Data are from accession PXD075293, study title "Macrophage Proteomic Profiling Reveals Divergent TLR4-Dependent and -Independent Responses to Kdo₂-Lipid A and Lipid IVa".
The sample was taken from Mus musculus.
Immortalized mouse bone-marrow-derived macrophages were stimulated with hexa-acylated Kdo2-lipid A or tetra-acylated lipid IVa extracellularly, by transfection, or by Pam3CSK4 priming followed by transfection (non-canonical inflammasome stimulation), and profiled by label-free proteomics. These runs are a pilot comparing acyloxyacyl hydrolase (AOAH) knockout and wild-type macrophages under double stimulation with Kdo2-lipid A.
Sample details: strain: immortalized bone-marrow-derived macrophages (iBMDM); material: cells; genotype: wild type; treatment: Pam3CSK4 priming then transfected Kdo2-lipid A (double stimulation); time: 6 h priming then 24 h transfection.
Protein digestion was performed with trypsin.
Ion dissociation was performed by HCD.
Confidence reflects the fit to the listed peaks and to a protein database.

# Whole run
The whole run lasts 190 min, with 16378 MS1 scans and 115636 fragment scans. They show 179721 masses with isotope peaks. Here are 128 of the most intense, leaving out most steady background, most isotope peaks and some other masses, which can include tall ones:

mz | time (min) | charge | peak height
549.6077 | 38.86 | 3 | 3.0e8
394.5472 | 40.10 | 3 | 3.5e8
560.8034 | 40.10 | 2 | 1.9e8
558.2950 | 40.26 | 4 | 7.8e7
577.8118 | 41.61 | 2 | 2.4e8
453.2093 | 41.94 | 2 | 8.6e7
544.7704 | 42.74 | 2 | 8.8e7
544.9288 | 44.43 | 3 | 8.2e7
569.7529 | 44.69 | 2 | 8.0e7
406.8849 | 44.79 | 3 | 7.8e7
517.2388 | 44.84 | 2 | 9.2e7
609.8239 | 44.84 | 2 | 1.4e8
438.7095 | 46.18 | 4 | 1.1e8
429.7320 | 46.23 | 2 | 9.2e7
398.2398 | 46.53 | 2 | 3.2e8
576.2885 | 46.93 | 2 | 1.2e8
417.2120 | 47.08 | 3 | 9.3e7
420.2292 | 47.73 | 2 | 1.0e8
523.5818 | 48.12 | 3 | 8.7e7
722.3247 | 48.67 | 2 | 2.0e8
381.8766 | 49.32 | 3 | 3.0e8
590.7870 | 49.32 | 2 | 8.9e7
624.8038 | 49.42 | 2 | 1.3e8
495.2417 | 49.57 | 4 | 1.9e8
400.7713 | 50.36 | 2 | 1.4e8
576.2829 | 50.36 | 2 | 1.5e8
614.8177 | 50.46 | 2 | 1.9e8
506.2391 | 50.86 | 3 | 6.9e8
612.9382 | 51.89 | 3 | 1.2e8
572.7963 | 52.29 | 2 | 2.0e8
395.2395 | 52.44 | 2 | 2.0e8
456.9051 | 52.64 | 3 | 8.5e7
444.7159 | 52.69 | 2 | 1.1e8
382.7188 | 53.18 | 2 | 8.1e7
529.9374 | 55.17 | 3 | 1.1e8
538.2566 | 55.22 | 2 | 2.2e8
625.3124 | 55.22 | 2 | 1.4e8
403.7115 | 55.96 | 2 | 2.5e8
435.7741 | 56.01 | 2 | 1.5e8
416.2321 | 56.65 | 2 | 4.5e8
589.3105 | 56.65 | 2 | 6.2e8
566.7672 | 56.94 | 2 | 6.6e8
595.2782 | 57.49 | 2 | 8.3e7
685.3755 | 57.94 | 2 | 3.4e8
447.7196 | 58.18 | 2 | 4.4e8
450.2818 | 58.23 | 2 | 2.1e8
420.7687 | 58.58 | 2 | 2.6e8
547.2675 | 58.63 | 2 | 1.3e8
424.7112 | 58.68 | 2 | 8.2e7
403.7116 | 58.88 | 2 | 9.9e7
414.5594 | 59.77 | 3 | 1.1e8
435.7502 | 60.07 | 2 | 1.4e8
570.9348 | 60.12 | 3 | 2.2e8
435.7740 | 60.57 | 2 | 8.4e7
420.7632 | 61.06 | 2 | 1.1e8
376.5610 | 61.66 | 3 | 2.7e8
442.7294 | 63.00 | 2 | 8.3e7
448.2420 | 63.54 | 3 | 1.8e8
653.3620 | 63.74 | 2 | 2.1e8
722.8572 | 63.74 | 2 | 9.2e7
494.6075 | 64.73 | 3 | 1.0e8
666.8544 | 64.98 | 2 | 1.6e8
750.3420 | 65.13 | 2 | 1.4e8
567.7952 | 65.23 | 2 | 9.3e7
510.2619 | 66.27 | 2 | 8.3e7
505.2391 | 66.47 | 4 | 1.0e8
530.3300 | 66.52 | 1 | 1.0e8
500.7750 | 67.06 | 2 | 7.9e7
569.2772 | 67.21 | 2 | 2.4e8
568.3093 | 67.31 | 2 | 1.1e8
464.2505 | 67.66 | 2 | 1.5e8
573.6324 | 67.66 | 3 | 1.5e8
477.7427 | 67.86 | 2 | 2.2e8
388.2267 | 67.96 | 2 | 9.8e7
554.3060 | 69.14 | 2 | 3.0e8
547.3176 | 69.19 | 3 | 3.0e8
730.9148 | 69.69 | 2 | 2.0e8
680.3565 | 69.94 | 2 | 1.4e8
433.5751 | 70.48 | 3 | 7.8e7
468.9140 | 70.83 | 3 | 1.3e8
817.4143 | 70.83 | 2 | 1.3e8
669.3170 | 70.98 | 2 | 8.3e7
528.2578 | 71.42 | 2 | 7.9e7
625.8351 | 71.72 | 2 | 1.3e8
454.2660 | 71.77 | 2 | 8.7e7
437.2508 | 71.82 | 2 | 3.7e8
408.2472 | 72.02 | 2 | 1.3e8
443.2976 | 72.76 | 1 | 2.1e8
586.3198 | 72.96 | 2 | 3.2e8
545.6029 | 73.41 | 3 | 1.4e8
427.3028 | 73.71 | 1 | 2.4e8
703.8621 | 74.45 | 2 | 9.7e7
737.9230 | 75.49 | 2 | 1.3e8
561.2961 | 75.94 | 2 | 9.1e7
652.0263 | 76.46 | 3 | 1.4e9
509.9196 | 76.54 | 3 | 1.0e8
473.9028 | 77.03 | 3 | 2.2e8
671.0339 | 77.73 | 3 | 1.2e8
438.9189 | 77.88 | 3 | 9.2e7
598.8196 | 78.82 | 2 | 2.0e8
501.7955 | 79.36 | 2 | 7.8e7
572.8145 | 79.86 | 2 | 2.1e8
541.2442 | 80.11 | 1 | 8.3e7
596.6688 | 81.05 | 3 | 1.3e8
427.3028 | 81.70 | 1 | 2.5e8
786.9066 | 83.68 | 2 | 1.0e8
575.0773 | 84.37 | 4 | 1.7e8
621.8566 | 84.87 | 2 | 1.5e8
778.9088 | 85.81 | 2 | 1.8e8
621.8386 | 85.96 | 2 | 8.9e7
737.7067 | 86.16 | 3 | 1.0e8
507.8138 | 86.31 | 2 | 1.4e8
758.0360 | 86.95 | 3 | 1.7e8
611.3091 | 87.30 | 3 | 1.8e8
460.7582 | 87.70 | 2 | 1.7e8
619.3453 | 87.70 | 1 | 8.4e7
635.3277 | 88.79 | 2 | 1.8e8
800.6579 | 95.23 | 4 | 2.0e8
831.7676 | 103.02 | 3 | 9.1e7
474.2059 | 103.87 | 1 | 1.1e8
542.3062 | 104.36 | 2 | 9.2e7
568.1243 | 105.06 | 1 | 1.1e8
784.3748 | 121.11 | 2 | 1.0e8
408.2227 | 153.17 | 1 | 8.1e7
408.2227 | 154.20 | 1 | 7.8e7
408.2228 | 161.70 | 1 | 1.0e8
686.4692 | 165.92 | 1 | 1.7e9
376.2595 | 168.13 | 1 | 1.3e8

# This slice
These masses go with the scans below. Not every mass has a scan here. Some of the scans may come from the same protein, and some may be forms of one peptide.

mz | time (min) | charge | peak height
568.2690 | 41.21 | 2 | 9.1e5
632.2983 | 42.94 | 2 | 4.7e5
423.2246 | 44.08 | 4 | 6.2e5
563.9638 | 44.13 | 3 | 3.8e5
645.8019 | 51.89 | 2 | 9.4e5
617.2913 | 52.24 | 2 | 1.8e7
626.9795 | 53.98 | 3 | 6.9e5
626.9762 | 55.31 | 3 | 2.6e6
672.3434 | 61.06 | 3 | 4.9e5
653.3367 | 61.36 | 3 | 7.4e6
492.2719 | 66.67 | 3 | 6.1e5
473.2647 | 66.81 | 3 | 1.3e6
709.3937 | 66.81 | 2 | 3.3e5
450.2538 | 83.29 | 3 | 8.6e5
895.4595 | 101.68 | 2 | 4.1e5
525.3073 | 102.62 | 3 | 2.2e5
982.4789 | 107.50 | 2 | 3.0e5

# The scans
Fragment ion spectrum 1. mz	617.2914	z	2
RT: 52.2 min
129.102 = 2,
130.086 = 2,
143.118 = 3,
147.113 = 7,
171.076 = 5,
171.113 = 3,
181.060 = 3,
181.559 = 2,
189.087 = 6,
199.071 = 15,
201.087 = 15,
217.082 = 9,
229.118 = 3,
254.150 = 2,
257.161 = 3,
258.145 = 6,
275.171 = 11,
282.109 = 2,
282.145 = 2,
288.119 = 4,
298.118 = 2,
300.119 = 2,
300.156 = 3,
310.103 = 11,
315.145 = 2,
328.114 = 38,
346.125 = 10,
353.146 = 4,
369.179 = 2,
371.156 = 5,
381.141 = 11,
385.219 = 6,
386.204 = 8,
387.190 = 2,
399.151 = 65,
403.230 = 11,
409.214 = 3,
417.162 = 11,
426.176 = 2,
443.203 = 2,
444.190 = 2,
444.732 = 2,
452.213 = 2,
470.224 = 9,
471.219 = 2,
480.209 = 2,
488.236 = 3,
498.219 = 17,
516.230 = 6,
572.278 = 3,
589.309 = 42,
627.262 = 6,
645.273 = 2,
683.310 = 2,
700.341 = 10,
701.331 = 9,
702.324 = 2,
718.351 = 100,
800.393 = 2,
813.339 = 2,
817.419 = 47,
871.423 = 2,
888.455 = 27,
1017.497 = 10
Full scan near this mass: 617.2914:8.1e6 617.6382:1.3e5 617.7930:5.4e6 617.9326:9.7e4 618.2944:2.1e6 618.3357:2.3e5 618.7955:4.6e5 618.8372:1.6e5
Explained peaks:
147.113,y1+ +K
275.171,y2+ +Q
403.230,y3+ +Q
589.309,y4+ +W
718.351,y5+ +E
817.419,y6+ +V
409.214,y6++
888.455,y7+ +A
444.732,y7++
1017.497,y8+ +E
217.082,b2+ +ES
346.125,b3+ +E
417.162,b4+ +A
516.230,b5+ +V
645.273,b6+ +E
129.102,y1-H2O+
130.086,y1-NH3+
257.161,y2-H2O+
258.145,y2-NH3+
385.219,y3-H2O+
386.204,y3-NH3+
572.278,y4-NH3+
700.341,y5-H2O+
701.331,y5-NH3+
800.393,y6-NH3+
871.423,y7-NH3+
199.071,b2-H2O+
328.114,b3-H2O+
399.151,b4-H2O+
498.219,b5-H2O+
627.262,b6-H2O+
813.339,b7-H2O+
189.087,a2+
488.236,a5+
143.118,int. AV-CO
171.113,int. AV
201.087,int. EA
229.118,int. VE
282.145,int. EAV-H2O
288.119,int. SEA
300.156,int. EAV
315.145,int. WQ
387.190,int. SEAV
426.176,int. EWQ-H2O
443.203,int. WQQ
444.190,int. EWQ
Interpretation: ESEAVEWQQK (99%)
Protein: Moesin (Msn, P26041)

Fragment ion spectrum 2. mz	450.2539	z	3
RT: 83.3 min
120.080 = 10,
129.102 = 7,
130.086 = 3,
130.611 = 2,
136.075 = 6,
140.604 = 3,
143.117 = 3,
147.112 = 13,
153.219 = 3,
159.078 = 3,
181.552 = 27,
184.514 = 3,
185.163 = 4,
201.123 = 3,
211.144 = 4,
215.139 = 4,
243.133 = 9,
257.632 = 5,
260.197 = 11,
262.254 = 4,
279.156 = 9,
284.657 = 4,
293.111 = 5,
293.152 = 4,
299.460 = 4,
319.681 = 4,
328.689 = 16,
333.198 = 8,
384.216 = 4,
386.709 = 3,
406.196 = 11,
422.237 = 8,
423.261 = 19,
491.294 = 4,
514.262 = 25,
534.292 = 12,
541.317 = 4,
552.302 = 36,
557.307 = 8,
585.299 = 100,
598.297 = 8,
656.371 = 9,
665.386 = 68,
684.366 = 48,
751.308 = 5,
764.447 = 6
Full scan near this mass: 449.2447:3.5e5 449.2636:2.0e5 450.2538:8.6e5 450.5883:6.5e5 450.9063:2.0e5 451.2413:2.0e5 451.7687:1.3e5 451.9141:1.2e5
Explained peaks:
147.112,y1+ +K
260.197,y2+ +L
423.261,y3+ +Y
552.302,y4+ +E
665.386,y5+ +L
333.198,y5++
764.447,y6+ +V
514.262,b4+
257.632,b4++
585.299,b5+ +A
293.152,b5++
684.366,b6+ +V
129.102,y1-H2O+
130.086,y1-NH3+
534.292,y4-H2O+
557.307,a5+
656.371,a6+
215.139,int. LE-CO
243.133,int. LE
293.111,int. EY
406.196,int. LEY
136.075,imm. Y
Interpretation: LREDAVLEYLK (99%)
Protein: Moesin (Msn, P26041)

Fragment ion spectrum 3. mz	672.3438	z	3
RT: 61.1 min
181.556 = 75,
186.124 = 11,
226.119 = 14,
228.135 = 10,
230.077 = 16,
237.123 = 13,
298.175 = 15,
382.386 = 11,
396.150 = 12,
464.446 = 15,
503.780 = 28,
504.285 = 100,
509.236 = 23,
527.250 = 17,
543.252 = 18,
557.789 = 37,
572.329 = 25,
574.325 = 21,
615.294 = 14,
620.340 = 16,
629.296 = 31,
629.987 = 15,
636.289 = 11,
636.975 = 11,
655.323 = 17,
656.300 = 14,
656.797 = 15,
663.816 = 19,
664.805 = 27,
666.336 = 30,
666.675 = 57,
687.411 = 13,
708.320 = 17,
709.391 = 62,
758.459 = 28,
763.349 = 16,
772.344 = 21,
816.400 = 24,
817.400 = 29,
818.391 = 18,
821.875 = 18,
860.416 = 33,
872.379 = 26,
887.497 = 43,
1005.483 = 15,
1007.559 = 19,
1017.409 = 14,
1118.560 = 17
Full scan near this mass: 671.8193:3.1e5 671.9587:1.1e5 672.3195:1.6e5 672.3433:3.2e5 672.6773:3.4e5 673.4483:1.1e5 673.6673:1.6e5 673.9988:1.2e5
Explained peaks:
574.325,y5+
687.411,y6+ +L
758.459,y7+ +A
887.497,y8+ +E
572.329,y10++ +AK[Carbamidomethyl]
543.252,b4+
872.379,b7+ +AEE
629.296,b10++ +AK[Carbamidomethyl]E
664.805,b11++ +A
656.300,b11-NH3++
666.336,p-H2O+++
666.675,p-NH3+++
656.797,b11-NH3++ isotope
Interpretation: ERQEAEEAK[Carbamidomethyl]EALLQASR (40%)
Protein: Moesin (Msn, P26041), if the peptide is right

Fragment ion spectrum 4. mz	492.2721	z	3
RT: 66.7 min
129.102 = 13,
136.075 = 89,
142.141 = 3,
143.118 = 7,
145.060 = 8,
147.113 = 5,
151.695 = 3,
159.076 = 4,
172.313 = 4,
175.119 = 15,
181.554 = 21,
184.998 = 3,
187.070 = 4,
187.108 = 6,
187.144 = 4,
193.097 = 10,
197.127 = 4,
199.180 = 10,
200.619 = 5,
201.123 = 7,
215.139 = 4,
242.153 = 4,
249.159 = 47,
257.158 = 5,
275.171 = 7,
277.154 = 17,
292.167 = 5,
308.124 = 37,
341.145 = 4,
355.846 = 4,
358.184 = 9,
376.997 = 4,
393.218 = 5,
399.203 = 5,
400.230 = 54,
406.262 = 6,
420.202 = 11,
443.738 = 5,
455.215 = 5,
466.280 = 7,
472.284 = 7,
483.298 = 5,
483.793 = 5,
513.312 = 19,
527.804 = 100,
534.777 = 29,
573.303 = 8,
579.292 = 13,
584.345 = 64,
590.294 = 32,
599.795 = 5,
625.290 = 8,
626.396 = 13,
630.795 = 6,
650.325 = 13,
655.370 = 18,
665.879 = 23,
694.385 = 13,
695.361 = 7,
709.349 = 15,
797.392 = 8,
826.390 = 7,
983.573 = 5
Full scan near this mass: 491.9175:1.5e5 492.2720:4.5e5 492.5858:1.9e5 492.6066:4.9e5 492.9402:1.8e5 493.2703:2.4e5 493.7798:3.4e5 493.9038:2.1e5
Explained peaks:
175.119,y1+ +R
400.230,y3+ +PQ
200.619,y3++
513.312,y4+ +L
257.158,y4++
626.396,y5+ +L
406.262,y6++ +K[Carbamidomethyl]
983.573,y8+ +GD
527.804,y9++ +A
584.345,y10++ +L
665.879,y11++ +Y
694.385,y12++ +G
145.060,b2+ +SG
308.124,b3+ +Y
249.159,int. YL-CO
277.154,int. YL
136.075,imm. Y
Interpretation: SGYLAGDK[Carbamidomethyl]LLPQR (85%) / SGYLAGD[Carbamidomethyl]KLLPQR (5%)
The site of the modification is ambiguous.
Protein: Moesin (Msn, P26041)

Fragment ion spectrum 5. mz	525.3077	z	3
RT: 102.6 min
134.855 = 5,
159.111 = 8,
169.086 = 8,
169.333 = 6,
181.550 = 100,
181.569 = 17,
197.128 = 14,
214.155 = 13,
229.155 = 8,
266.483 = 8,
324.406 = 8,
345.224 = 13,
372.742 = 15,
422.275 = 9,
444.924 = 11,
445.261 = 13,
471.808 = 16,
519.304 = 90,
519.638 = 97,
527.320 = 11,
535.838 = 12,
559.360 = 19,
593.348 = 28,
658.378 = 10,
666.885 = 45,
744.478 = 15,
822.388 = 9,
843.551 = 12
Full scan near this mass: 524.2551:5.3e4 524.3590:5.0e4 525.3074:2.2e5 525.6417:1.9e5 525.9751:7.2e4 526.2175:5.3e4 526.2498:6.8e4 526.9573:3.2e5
Explained peaks:
345.224,y3+ +GLR
559.360,y5+ +TI
744.478,y6+ +K[Carbamidomethyl]
372.742,y6++
843.551,y7+ +V
422.275,y7++
471.808,y8++ +V
535.838,y9++ +Q
593.348,y10++ +D
666.885,y11++ +F
444.924,y11+++
527.320,y9-NH3++
658.378,y11-NH3++
214.155,a2+
519.304,p-H2O+++
519.638,p-NH3+++
445.261,y11+++ isotope
Interpretation: QLFDQVVK[Carbamidomethyl]TIGLR (90%)
Protein: Moesin (Msn, P26041) (or a close relative)

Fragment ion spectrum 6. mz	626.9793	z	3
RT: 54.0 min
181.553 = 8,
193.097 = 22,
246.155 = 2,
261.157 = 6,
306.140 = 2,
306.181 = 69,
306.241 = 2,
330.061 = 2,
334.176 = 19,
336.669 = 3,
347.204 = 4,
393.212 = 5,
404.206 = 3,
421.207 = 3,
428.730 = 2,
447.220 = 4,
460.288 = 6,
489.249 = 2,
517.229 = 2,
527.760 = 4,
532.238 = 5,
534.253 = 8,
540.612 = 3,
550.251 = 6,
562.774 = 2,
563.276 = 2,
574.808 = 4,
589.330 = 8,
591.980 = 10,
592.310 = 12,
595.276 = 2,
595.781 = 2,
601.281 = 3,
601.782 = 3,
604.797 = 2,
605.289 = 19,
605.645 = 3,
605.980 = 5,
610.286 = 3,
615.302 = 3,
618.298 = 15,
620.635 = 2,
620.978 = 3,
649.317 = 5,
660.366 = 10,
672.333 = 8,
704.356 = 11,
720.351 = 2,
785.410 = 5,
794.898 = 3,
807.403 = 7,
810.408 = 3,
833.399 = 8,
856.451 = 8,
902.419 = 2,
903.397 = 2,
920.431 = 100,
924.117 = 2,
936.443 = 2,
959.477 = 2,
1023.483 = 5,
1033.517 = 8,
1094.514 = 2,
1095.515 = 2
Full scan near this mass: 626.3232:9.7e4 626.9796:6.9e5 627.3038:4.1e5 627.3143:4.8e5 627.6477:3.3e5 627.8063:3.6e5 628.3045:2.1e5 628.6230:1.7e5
Explained peaks:
246.155,y2+ +AR
347.204,y3+ +T
460.288,y4+ +L
589.330,y5+ +E
660.366,y6+ +A
807.403,y7+ +M[Oxidation]
404.206,y7++
936.443,y8+ +E
1023.483,y9+ +S
1094.514,y10+ +A
672.333,b5+
336.669,b5++
785.410,b6+ +L
393.212,b6++
856.451,b7+ +A
428.730,b7++
610.286,b10++ +SEM[Oxidation]
959.477,y9-CH4SO+
527.760,b9-H2O++
601.281,b10-H2O++
605.645,p-CH4SO+++
620.978,p-H2O+++
601.782,b10-H2O++ isotope
605.980,p-CH4SO+++ isotope
1095.515,y10+ isotope
Interpretation: K[Carbamidomethyl]TQEQLASEM[Oxidation]AELTAR (30%) / [Carbamidomethyl]-KTQEQLASEM[Oxidation]AELTAR (20%) / KTQE[Carbamidomethyl]QLASEM[Oxidation]AELTAR (20%)
The site of the modification is ambiguous.
Protein: Moesin (Msn, P26041), if the peptide is right

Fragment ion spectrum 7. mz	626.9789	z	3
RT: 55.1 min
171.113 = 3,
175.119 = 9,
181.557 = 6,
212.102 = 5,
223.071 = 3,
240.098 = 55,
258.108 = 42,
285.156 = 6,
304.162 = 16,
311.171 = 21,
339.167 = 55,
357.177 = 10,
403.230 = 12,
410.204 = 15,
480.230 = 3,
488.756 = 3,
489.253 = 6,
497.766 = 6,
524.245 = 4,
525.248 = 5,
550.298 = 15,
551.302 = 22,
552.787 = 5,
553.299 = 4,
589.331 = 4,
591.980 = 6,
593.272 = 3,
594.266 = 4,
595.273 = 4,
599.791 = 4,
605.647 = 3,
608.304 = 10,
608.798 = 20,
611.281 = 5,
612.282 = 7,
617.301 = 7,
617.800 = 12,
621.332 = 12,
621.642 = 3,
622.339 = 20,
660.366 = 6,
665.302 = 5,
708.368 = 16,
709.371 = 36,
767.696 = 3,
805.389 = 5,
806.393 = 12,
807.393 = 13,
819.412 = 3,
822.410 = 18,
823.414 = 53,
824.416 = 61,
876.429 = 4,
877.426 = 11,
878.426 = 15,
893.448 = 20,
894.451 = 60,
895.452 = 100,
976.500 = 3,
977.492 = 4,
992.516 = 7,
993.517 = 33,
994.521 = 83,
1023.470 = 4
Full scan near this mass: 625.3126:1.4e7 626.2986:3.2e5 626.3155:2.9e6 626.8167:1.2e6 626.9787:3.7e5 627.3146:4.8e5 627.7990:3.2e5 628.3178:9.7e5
Explained peaks: no ion series assigned
Interpretation: no reliable match

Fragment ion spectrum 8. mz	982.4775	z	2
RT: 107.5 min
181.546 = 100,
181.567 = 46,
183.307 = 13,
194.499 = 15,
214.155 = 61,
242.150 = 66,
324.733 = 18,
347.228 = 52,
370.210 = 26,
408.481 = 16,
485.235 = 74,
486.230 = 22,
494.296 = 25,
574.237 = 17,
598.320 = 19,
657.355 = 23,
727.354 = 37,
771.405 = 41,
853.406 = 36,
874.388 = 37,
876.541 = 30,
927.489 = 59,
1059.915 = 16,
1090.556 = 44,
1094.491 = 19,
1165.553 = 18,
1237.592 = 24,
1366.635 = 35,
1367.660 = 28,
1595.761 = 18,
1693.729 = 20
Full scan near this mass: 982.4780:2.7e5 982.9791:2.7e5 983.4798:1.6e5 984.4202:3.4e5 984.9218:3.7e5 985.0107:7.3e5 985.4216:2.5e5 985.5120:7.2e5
Explained peaks:
347.228,y3+ +SIK
494.296,y4+ +F
657.355,y5+ +Y
771.405,y6+ +N
927.489,y8+ +GV
1090.556,y9+ +Y
1237.592,y10+ +M[Oxidation]
1366.635,y11+ +E
242.150,b2+ +[Carbamidomethyl]-IA
370.210,b3+ +Q
485.235,b4+ +D
598.320,b5+ +L
727.354,b6+ +E
874.388,b7+ +M[Oxidation]
1094.491,b9+ +YG
214.155,a2+
Interpretation: [Carbamidomethyl]-IAQDLEM[Oxidation]YGVNYFSIK (75%)
Protein: Moesin (Msn, P26041), if the peptide is right

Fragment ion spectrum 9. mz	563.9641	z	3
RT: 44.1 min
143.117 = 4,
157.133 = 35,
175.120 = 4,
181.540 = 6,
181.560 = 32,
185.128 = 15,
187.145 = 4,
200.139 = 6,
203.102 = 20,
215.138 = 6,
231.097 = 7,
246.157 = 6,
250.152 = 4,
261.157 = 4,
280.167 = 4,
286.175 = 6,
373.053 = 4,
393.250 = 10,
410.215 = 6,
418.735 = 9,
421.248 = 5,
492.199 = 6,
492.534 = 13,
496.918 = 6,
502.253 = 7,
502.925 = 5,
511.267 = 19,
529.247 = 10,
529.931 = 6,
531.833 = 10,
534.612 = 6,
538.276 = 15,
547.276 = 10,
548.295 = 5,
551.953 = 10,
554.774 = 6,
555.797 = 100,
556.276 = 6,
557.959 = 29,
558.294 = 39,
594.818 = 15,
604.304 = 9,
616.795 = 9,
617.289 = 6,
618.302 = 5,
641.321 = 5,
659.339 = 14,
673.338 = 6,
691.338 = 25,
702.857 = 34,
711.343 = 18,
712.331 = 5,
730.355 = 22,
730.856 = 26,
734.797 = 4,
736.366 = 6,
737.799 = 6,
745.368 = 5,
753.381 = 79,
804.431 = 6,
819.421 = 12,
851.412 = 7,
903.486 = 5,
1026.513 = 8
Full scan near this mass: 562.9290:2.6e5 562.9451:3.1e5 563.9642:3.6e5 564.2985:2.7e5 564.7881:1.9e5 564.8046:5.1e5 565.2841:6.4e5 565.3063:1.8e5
Explained peaks:
548.295,y4+
819.421,y6+ +RD
410.215,y6++
538.276,y9++ +ANA
594.818,y10++ +L
659.339,y11++ +E
702.857,y12++ +S
753.381,y13++ +T
185.128,b2+ +AL
286.175,b3+ +T
502.253,b5+ +SE
157.133,a2+
557.959,p-H2O+++
558.294,p-NH3+++
Interpretation: ALTSELANARDESK[Carbamidomethyl]K (35%) / ALTSELANARDE[Carbamidomethyl]SKK (20%) / ALTSELANARDESKK[Carbamidomethyl] (15%) / ALTSELANARD[Carbamidomethyl]ESKK (5%)
The site of the modification is ambiguous.
Protein: Moesin (Msn, P26041), if the peptide is right

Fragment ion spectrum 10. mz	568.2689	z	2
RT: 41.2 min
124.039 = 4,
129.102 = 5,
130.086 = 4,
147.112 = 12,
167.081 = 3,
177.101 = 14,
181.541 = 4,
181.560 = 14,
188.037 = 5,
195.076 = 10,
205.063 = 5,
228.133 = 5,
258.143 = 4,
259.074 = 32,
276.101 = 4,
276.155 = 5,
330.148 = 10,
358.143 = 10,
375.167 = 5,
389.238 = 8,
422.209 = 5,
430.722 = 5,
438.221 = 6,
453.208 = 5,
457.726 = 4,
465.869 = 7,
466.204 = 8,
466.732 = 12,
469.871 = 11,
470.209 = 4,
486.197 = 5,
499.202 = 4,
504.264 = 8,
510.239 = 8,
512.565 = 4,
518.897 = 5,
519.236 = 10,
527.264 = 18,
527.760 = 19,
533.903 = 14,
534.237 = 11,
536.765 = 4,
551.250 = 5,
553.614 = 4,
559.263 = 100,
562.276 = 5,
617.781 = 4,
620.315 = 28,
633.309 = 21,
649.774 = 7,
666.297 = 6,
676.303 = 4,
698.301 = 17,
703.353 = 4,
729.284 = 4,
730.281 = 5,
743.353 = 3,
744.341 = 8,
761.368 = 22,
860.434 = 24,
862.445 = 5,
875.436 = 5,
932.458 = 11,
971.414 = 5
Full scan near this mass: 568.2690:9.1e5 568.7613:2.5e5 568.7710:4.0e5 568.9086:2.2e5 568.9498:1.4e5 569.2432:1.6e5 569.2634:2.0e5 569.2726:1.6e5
Explained peaks:
147.112,y1+ +K
276.155,y2+ +E
389.238,y3+ +L
504.264,y4+ +D
633.309,y5+ +E
761.368,y6+ +Q
860.434,y7+ +V
430.722,y7++
276.101,b2+ +QM[Oxidation]
375.167,b3+ +V
129.102,y1-H2O+
130.086,y1-NH3+
258.143,y2-H2O+
743.353,y6-H2O+
744.341,y6-NH3+
422.209,y7-NH3++
259.074,b2-NH3+
358.143,b3-NH3+
486.197,b4-NH3+
729.284,b6-H2O+
971.414,b8-H2O+
559.263,p-H2O++
228.133,int. VQ
Interpretation: QM[Oxidation]VQEDLEK (99%)
Protein: Moesin (Msn, P26041)

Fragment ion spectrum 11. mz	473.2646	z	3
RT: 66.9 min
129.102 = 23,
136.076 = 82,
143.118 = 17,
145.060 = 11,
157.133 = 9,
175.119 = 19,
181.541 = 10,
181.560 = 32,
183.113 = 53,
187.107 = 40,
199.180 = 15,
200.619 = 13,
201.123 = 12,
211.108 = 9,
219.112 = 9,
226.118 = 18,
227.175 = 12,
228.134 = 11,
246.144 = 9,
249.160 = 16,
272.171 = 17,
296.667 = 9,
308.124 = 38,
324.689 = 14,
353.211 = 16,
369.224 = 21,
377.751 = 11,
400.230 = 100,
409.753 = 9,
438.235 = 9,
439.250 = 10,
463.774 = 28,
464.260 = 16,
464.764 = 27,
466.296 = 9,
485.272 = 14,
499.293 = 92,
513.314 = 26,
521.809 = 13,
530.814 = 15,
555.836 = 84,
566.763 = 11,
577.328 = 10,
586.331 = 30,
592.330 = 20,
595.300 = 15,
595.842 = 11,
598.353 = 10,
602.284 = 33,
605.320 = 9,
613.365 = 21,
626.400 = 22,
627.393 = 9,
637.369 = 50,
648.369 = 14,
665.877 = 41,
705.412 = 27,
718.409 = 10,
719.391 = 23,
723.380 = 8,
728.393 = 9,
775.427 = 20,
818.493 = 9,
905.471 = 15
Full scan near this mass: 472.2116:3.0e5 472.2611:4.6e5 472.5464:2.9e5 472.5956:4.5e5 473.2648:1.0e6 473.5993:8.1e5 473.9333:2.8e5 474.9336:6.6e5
Against scan 4, the neutral mass is about 57.02 Da lighter. Recurring here: scan 4's b2+, b3+, y1+, y3+, y3++, y4+ and y5+. Moved by the same mass, divided by the ion's charge: that scan's y6++ to 377.751, y9++ to 499.293, y10++ to 555.836, y11++ to 637.369, y12++ to 665.877.
Explained peaks:
175.119,y1+ +R
400.230,y3+ +PQ
200.619,y3++
513.314,y4+ +L
626.400,y5+ +L
377.751,y6++ +K
463.774,y8++ +GD
499.293,y9++ +A
555.836,y10++ +L
637.369,y11++ +Y
665.877,y12++ +G
145.060,b2+ +SG
308.124,b3+ +Y
905.471,b9+
199.180,int. LL-CO
226.118,int. PQ
227.175,int. LL
136.076,imm. Y
Interpretation: SGYLAGDKLLPQR (99%)
Protein: Moesin (Msn, P26041)

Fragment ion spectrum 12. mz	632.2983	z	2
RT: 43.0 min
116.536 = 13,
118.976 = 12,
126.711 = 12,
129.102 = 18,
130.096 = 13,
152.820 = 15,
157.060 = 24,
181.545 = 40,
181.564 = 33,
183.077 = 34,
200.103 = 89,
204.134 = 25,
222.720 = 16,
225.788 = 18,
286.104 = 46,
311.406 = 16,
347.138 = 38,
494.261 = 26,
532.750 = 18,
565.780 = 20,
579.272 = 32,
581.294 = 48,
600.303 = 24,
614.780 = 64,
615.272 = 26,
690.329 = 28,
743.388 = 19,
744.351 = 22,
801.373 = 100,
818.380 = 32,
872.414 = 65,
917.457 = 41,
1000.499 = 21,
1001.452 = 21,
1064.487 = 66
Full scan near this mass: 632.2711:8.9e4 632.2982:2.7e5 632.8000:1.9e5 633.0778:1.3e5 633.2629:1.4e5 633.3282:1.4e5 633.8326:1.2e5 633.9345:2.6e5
Explained peaks:
690.329,y5+
818.380,y6+ +Q
917.457,y7+ +V
1064.487,y8+ +M[Oxidation]
532.750,y8++
200.103,b2+ +AQ
347.138,b3+ +M[Oxidation]
129.102,y1-H2O+
1000.499,y8-CH4SO+
183.077,b2-NH3+
Interpretation: AQM[Oxidation]VQEDLE[Carbamidomethyl]K (10%) / AQM[Oxidation]VQE[Carbamidomethyl]DLEK (10%) / AQM[Oxidation]VQEDLEK[Carbamidomethyl] (10%) / AQM[Oxidation]VQED[Carbamidomethyl]LEK (10%)
The site of the modification is ambiguous.
Protein: Moesin (Msn, P26041), if the peptide is right

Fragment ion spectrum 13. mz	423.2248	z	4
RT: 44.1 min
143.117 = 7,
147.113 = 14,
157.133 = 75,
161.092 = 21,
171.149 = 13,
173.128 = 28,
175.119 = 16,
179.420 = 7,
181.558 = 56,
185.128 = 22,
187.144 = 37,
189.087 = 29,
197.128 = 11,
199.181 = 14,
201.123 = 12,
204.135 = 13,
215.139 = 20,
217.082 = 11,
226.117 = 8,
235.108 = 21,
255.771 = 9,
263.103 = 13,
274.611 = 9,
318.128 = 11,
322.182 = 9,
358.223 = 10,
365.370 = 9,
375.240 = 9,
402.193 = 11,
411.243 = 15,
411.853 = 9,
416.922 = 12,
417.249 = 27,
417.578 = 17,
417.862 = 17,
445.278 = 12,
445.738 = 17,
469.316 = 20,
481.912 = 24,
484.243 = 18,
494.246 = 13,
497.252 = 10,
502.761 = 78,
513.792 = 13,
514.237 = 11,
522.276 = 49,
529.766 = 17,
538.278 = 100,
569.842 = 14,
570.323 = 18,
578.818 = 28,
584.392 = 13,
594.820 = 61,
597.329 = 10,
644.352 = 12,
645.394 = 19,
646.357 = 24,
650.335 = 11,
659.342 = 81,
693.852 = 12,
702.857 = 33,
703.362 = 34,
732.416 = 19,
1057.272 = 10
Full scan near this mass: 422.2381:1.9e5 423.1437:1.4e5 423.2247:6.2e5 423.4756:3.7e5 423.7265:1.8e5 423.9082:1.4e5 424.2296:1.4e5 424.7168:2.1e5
Explained peaks:
147.113,y1+ +K
445.738,y7++
502.761,y8++ +N
538.278,y9++ +A
594.820,y10++ +L
659.342,y11++ +E
702.857,y12++ +S
185.128,b2+ +AL
494.246,y8-NH3++
529.766,y9-NH3++
650.335,y11-H2O++
693.852,y12-H2O++
484.243,b5-H2O+
597.329,b6-H2O+
157.133,a2+
161.092,int. TS-CO
187.144,int. LT-CO
189.087,int. TS
197.128,int. LT-H2O
215.139,int. LT
217.082,int. SE
318.128,int. TSE
703.362,y12++ isotope
Interpretation: ALTSELANARDESK[Carbamidomethyl]K (35%) / ALTSELANARDE[Carbamidomethyl]SKK (20%) / ALTSELANARD[Carbamidomethyl]ESKK (15%) / ALTSELANARDESKK[Carbamidomethyl] (5%)
The site of the modification is ambiguous.
Protein: Moesin (Msn, P26041), if the peptide is right

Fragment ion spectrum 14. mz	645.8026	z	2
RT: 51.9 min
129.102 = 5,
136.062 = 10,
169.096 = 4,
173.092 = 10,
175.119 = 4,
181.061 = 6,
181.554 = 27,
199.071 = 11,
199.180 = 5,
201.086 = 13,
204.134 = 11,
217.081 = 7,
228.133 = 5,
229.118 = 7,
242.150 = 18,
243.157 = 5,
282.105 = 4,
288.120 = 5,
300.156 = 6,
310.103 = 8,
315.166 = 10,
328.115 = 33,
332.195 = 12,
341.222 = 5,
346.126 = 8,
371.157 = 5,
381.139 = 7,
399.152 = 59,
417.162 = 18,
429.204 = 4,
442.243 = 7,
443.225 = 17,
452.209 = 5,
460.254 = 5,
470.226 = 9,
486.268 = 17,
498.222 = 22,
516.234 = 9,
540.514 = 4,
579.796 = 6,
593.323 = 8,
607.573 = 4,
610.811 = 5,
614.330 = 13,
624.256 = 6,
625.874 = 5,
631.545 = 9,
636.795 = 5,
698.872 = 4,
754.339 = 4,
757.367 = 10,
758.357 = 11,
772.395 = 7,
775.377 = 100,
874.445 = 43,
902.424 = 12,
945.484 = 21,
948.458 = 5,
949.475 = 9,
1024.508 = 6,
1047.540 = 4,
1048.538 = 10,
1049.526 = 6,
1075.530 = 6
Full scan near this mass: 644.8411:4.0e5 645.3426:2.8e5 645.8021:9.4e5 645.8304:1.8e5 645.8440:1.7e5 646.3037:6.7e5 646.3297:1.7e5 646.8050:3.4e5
Explained peaks: no ion series assigned
Interpretation: unassigned

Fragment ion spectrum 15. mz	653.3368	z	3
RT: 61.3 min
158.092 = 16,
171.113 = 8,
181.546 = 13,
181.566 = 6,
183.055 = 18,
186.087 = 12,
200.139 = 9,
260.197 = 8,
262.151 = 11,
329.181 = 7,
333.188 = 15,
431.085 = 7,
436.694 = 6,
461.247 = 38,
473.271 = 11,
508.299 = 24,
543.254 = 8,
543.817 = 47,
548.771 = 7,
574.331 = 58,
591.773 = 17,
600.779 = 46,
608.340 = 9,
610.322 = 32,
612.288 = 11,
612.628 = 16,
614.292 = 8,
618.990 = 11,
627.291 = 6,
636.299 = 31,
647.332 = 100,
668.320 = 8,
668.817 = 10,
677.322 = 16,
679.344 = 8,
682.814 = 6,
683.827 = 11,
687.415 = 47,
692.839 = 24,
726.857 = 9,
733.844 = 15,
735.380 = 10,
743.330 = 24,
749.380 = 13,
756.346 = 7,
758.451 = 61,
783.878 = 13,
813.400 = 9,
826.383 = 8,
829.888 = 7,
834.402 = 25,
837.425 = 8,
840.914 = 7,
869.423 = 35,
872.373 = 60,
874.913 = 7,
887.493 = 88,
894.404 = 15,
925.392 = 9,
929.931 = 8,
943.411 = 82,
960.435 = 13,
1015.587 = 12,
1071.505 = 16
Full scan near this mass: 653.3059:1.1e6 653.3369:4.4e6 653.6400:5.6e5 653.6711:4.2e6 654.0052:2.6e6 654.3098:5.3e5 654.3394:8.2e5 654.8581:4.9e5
Explained peaks:
262.151,y2+ +SR
333.188,y3+ +A
461.247,y4+ +Q
574.331,y5+ +L
687.415,y6+ +L
758.451,y7+ +A
887.493,y8+ +E
1015.587,y9+ +K
508.299,y9++
543.817,y10++ +A
608.340,y11++ +E
610.322,y16+++
543.254,b4+
614.292,b5+ +A
743.330,b6+ +E
872.373,b7+ +E
436.694,b7++
943.411,b8+ +A
1071.505,b9+ +K
600.779,b10++ +E
636.299,b11++ +A
692.839,b12++ +L
749.380,b13++ +L
158.092,y1-NH3+
925.392,b8-H2O+
591.773,b10-H2O++
627.291,b11-H2O++
683.827,b12-H2O++
647.332,p-H2O+++
200.139,int. AK
329.181,int. EAK
Interpretation: ERQEAEEAKEALLQASR (99%)
Protein: Moesin (Msn, P26041)

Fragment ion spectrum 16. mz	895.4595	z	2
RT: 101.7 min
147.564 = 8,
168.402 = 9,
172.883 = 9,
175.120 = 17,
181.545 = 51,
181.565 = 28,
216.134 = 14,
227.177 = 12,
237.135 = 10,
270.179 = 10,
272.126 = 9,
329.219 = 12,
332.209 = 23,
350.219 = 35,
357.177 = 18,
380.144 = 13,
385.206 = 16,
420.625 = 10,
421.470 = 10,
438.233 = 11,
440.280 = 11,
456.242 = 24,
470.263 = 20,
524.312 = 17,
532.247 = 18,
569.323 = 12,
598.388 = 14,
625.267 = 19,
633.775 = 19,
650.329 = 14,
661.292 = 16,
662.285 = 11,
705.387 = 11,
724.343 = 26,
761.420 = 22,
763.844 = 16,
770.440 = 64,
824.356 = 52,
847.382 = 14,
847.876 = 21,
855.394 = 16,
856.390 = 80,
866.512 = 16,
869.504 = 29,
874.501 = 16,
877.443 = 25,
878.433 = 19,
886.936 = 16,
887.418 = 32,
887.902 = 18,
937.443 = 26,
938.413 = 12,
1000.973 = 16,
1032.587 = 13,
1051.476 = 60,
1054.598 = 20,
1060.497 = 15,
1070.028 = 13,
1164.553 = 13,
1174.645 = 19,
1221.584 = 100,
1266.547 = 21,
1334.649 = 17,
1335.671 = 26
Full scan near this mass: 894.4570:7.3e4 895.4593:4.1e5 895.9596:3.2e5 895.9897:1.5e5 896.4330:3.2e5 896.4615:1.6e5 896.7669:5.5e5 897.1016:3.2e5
Explained peaks:
175.120,y1+ +R
532.247,y4+ +QND
661.292,y5+ +E
824.356,y6+ +Y
937.443,y7+ +I
1051.476,y8+ +N
1164.553,y9+ +L
1221.584,y10+ +G
1334.649,y11+ +L
270.179,b3+ +LGV
385.206,b4+ +D
456.242,b5+ +A
569.323,b6+ +L
438.233,b5-H2O+
886.936,p-NH3++
357.177,int. DALG
Interpretation: LGVDALGLNIYEQNDR (99%)
Protein: Moesin (Msn, P26041)

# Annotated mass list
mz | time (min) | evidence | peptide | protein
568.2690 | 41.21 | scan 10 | QM[Oxidation]VQEDLEK | Msn
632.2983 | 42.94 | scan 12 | AQM[Oxidation]VQEDLE[Carbamidomethyl]K (only a guess) | Msn, if the peptide is right
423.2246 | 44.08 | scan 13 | ALTSELANARDESK[Carbamidomethyl]K (only a guess) | Msn, if the peptide is right
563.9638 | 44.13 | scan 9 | ALTSELANARDESK[Carbamidomethyl]K (only a guess) | Msn, if the peptide is right
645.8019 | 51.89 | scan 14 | unknown | -
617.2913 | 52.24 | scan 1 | ESEAVEWQQK | Msn
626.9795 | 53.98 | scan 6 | K[Carbamidomethyl]TQEQLASEM[Oxidation]AELTAR (only a guess) | Msn, if the peptide is right
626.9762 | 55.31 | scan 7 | unknown | -
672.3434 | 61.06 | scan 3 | ERQEAEEAK[Carbamidomethyl]EALLQASR (only a guess) | Msn, if the peptide is right
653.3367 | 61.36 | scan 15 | ERQEAEEAKEALLQASR | Msn
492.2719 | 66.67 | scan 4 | SGYLAGDK[Carbamidomethyl]LLPQR (site uncertain) | Msn
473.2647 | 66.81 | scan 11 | SGYLAGDKLLPQR | Msn
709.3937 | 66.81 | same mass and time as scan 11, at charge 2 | SGYLAGDKLLPQR | Msn
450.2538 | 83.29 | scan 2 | LREDAVLEYLK | Msn
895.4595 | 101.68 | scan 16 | LGVDALGLNIYEQNDR | Msn
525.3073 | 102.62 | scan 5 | QLFDQVVK[Carbamidomethyl]TIGLR | Msn (or a close relative)
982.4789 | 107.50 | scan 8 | [Carbamidomethyl]-IAQDLEM[Oxidation]YGVNYFSIK (uncertain) | Msn, if the peptide is right

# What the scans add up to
- Scans 1, 2, 4, 5, 10, 11, 15 and 16: 7 peptides of Moesin (Msn, P26041). These scans cover residues 28-40, 144-156, 183-193, 218-233, 392-408, 439-448 and 450-458 of its 577 residues. 1 of the peptides could also come from a close relative. Scans 3, 6, 8, 9, 12 and 13 may belong here too.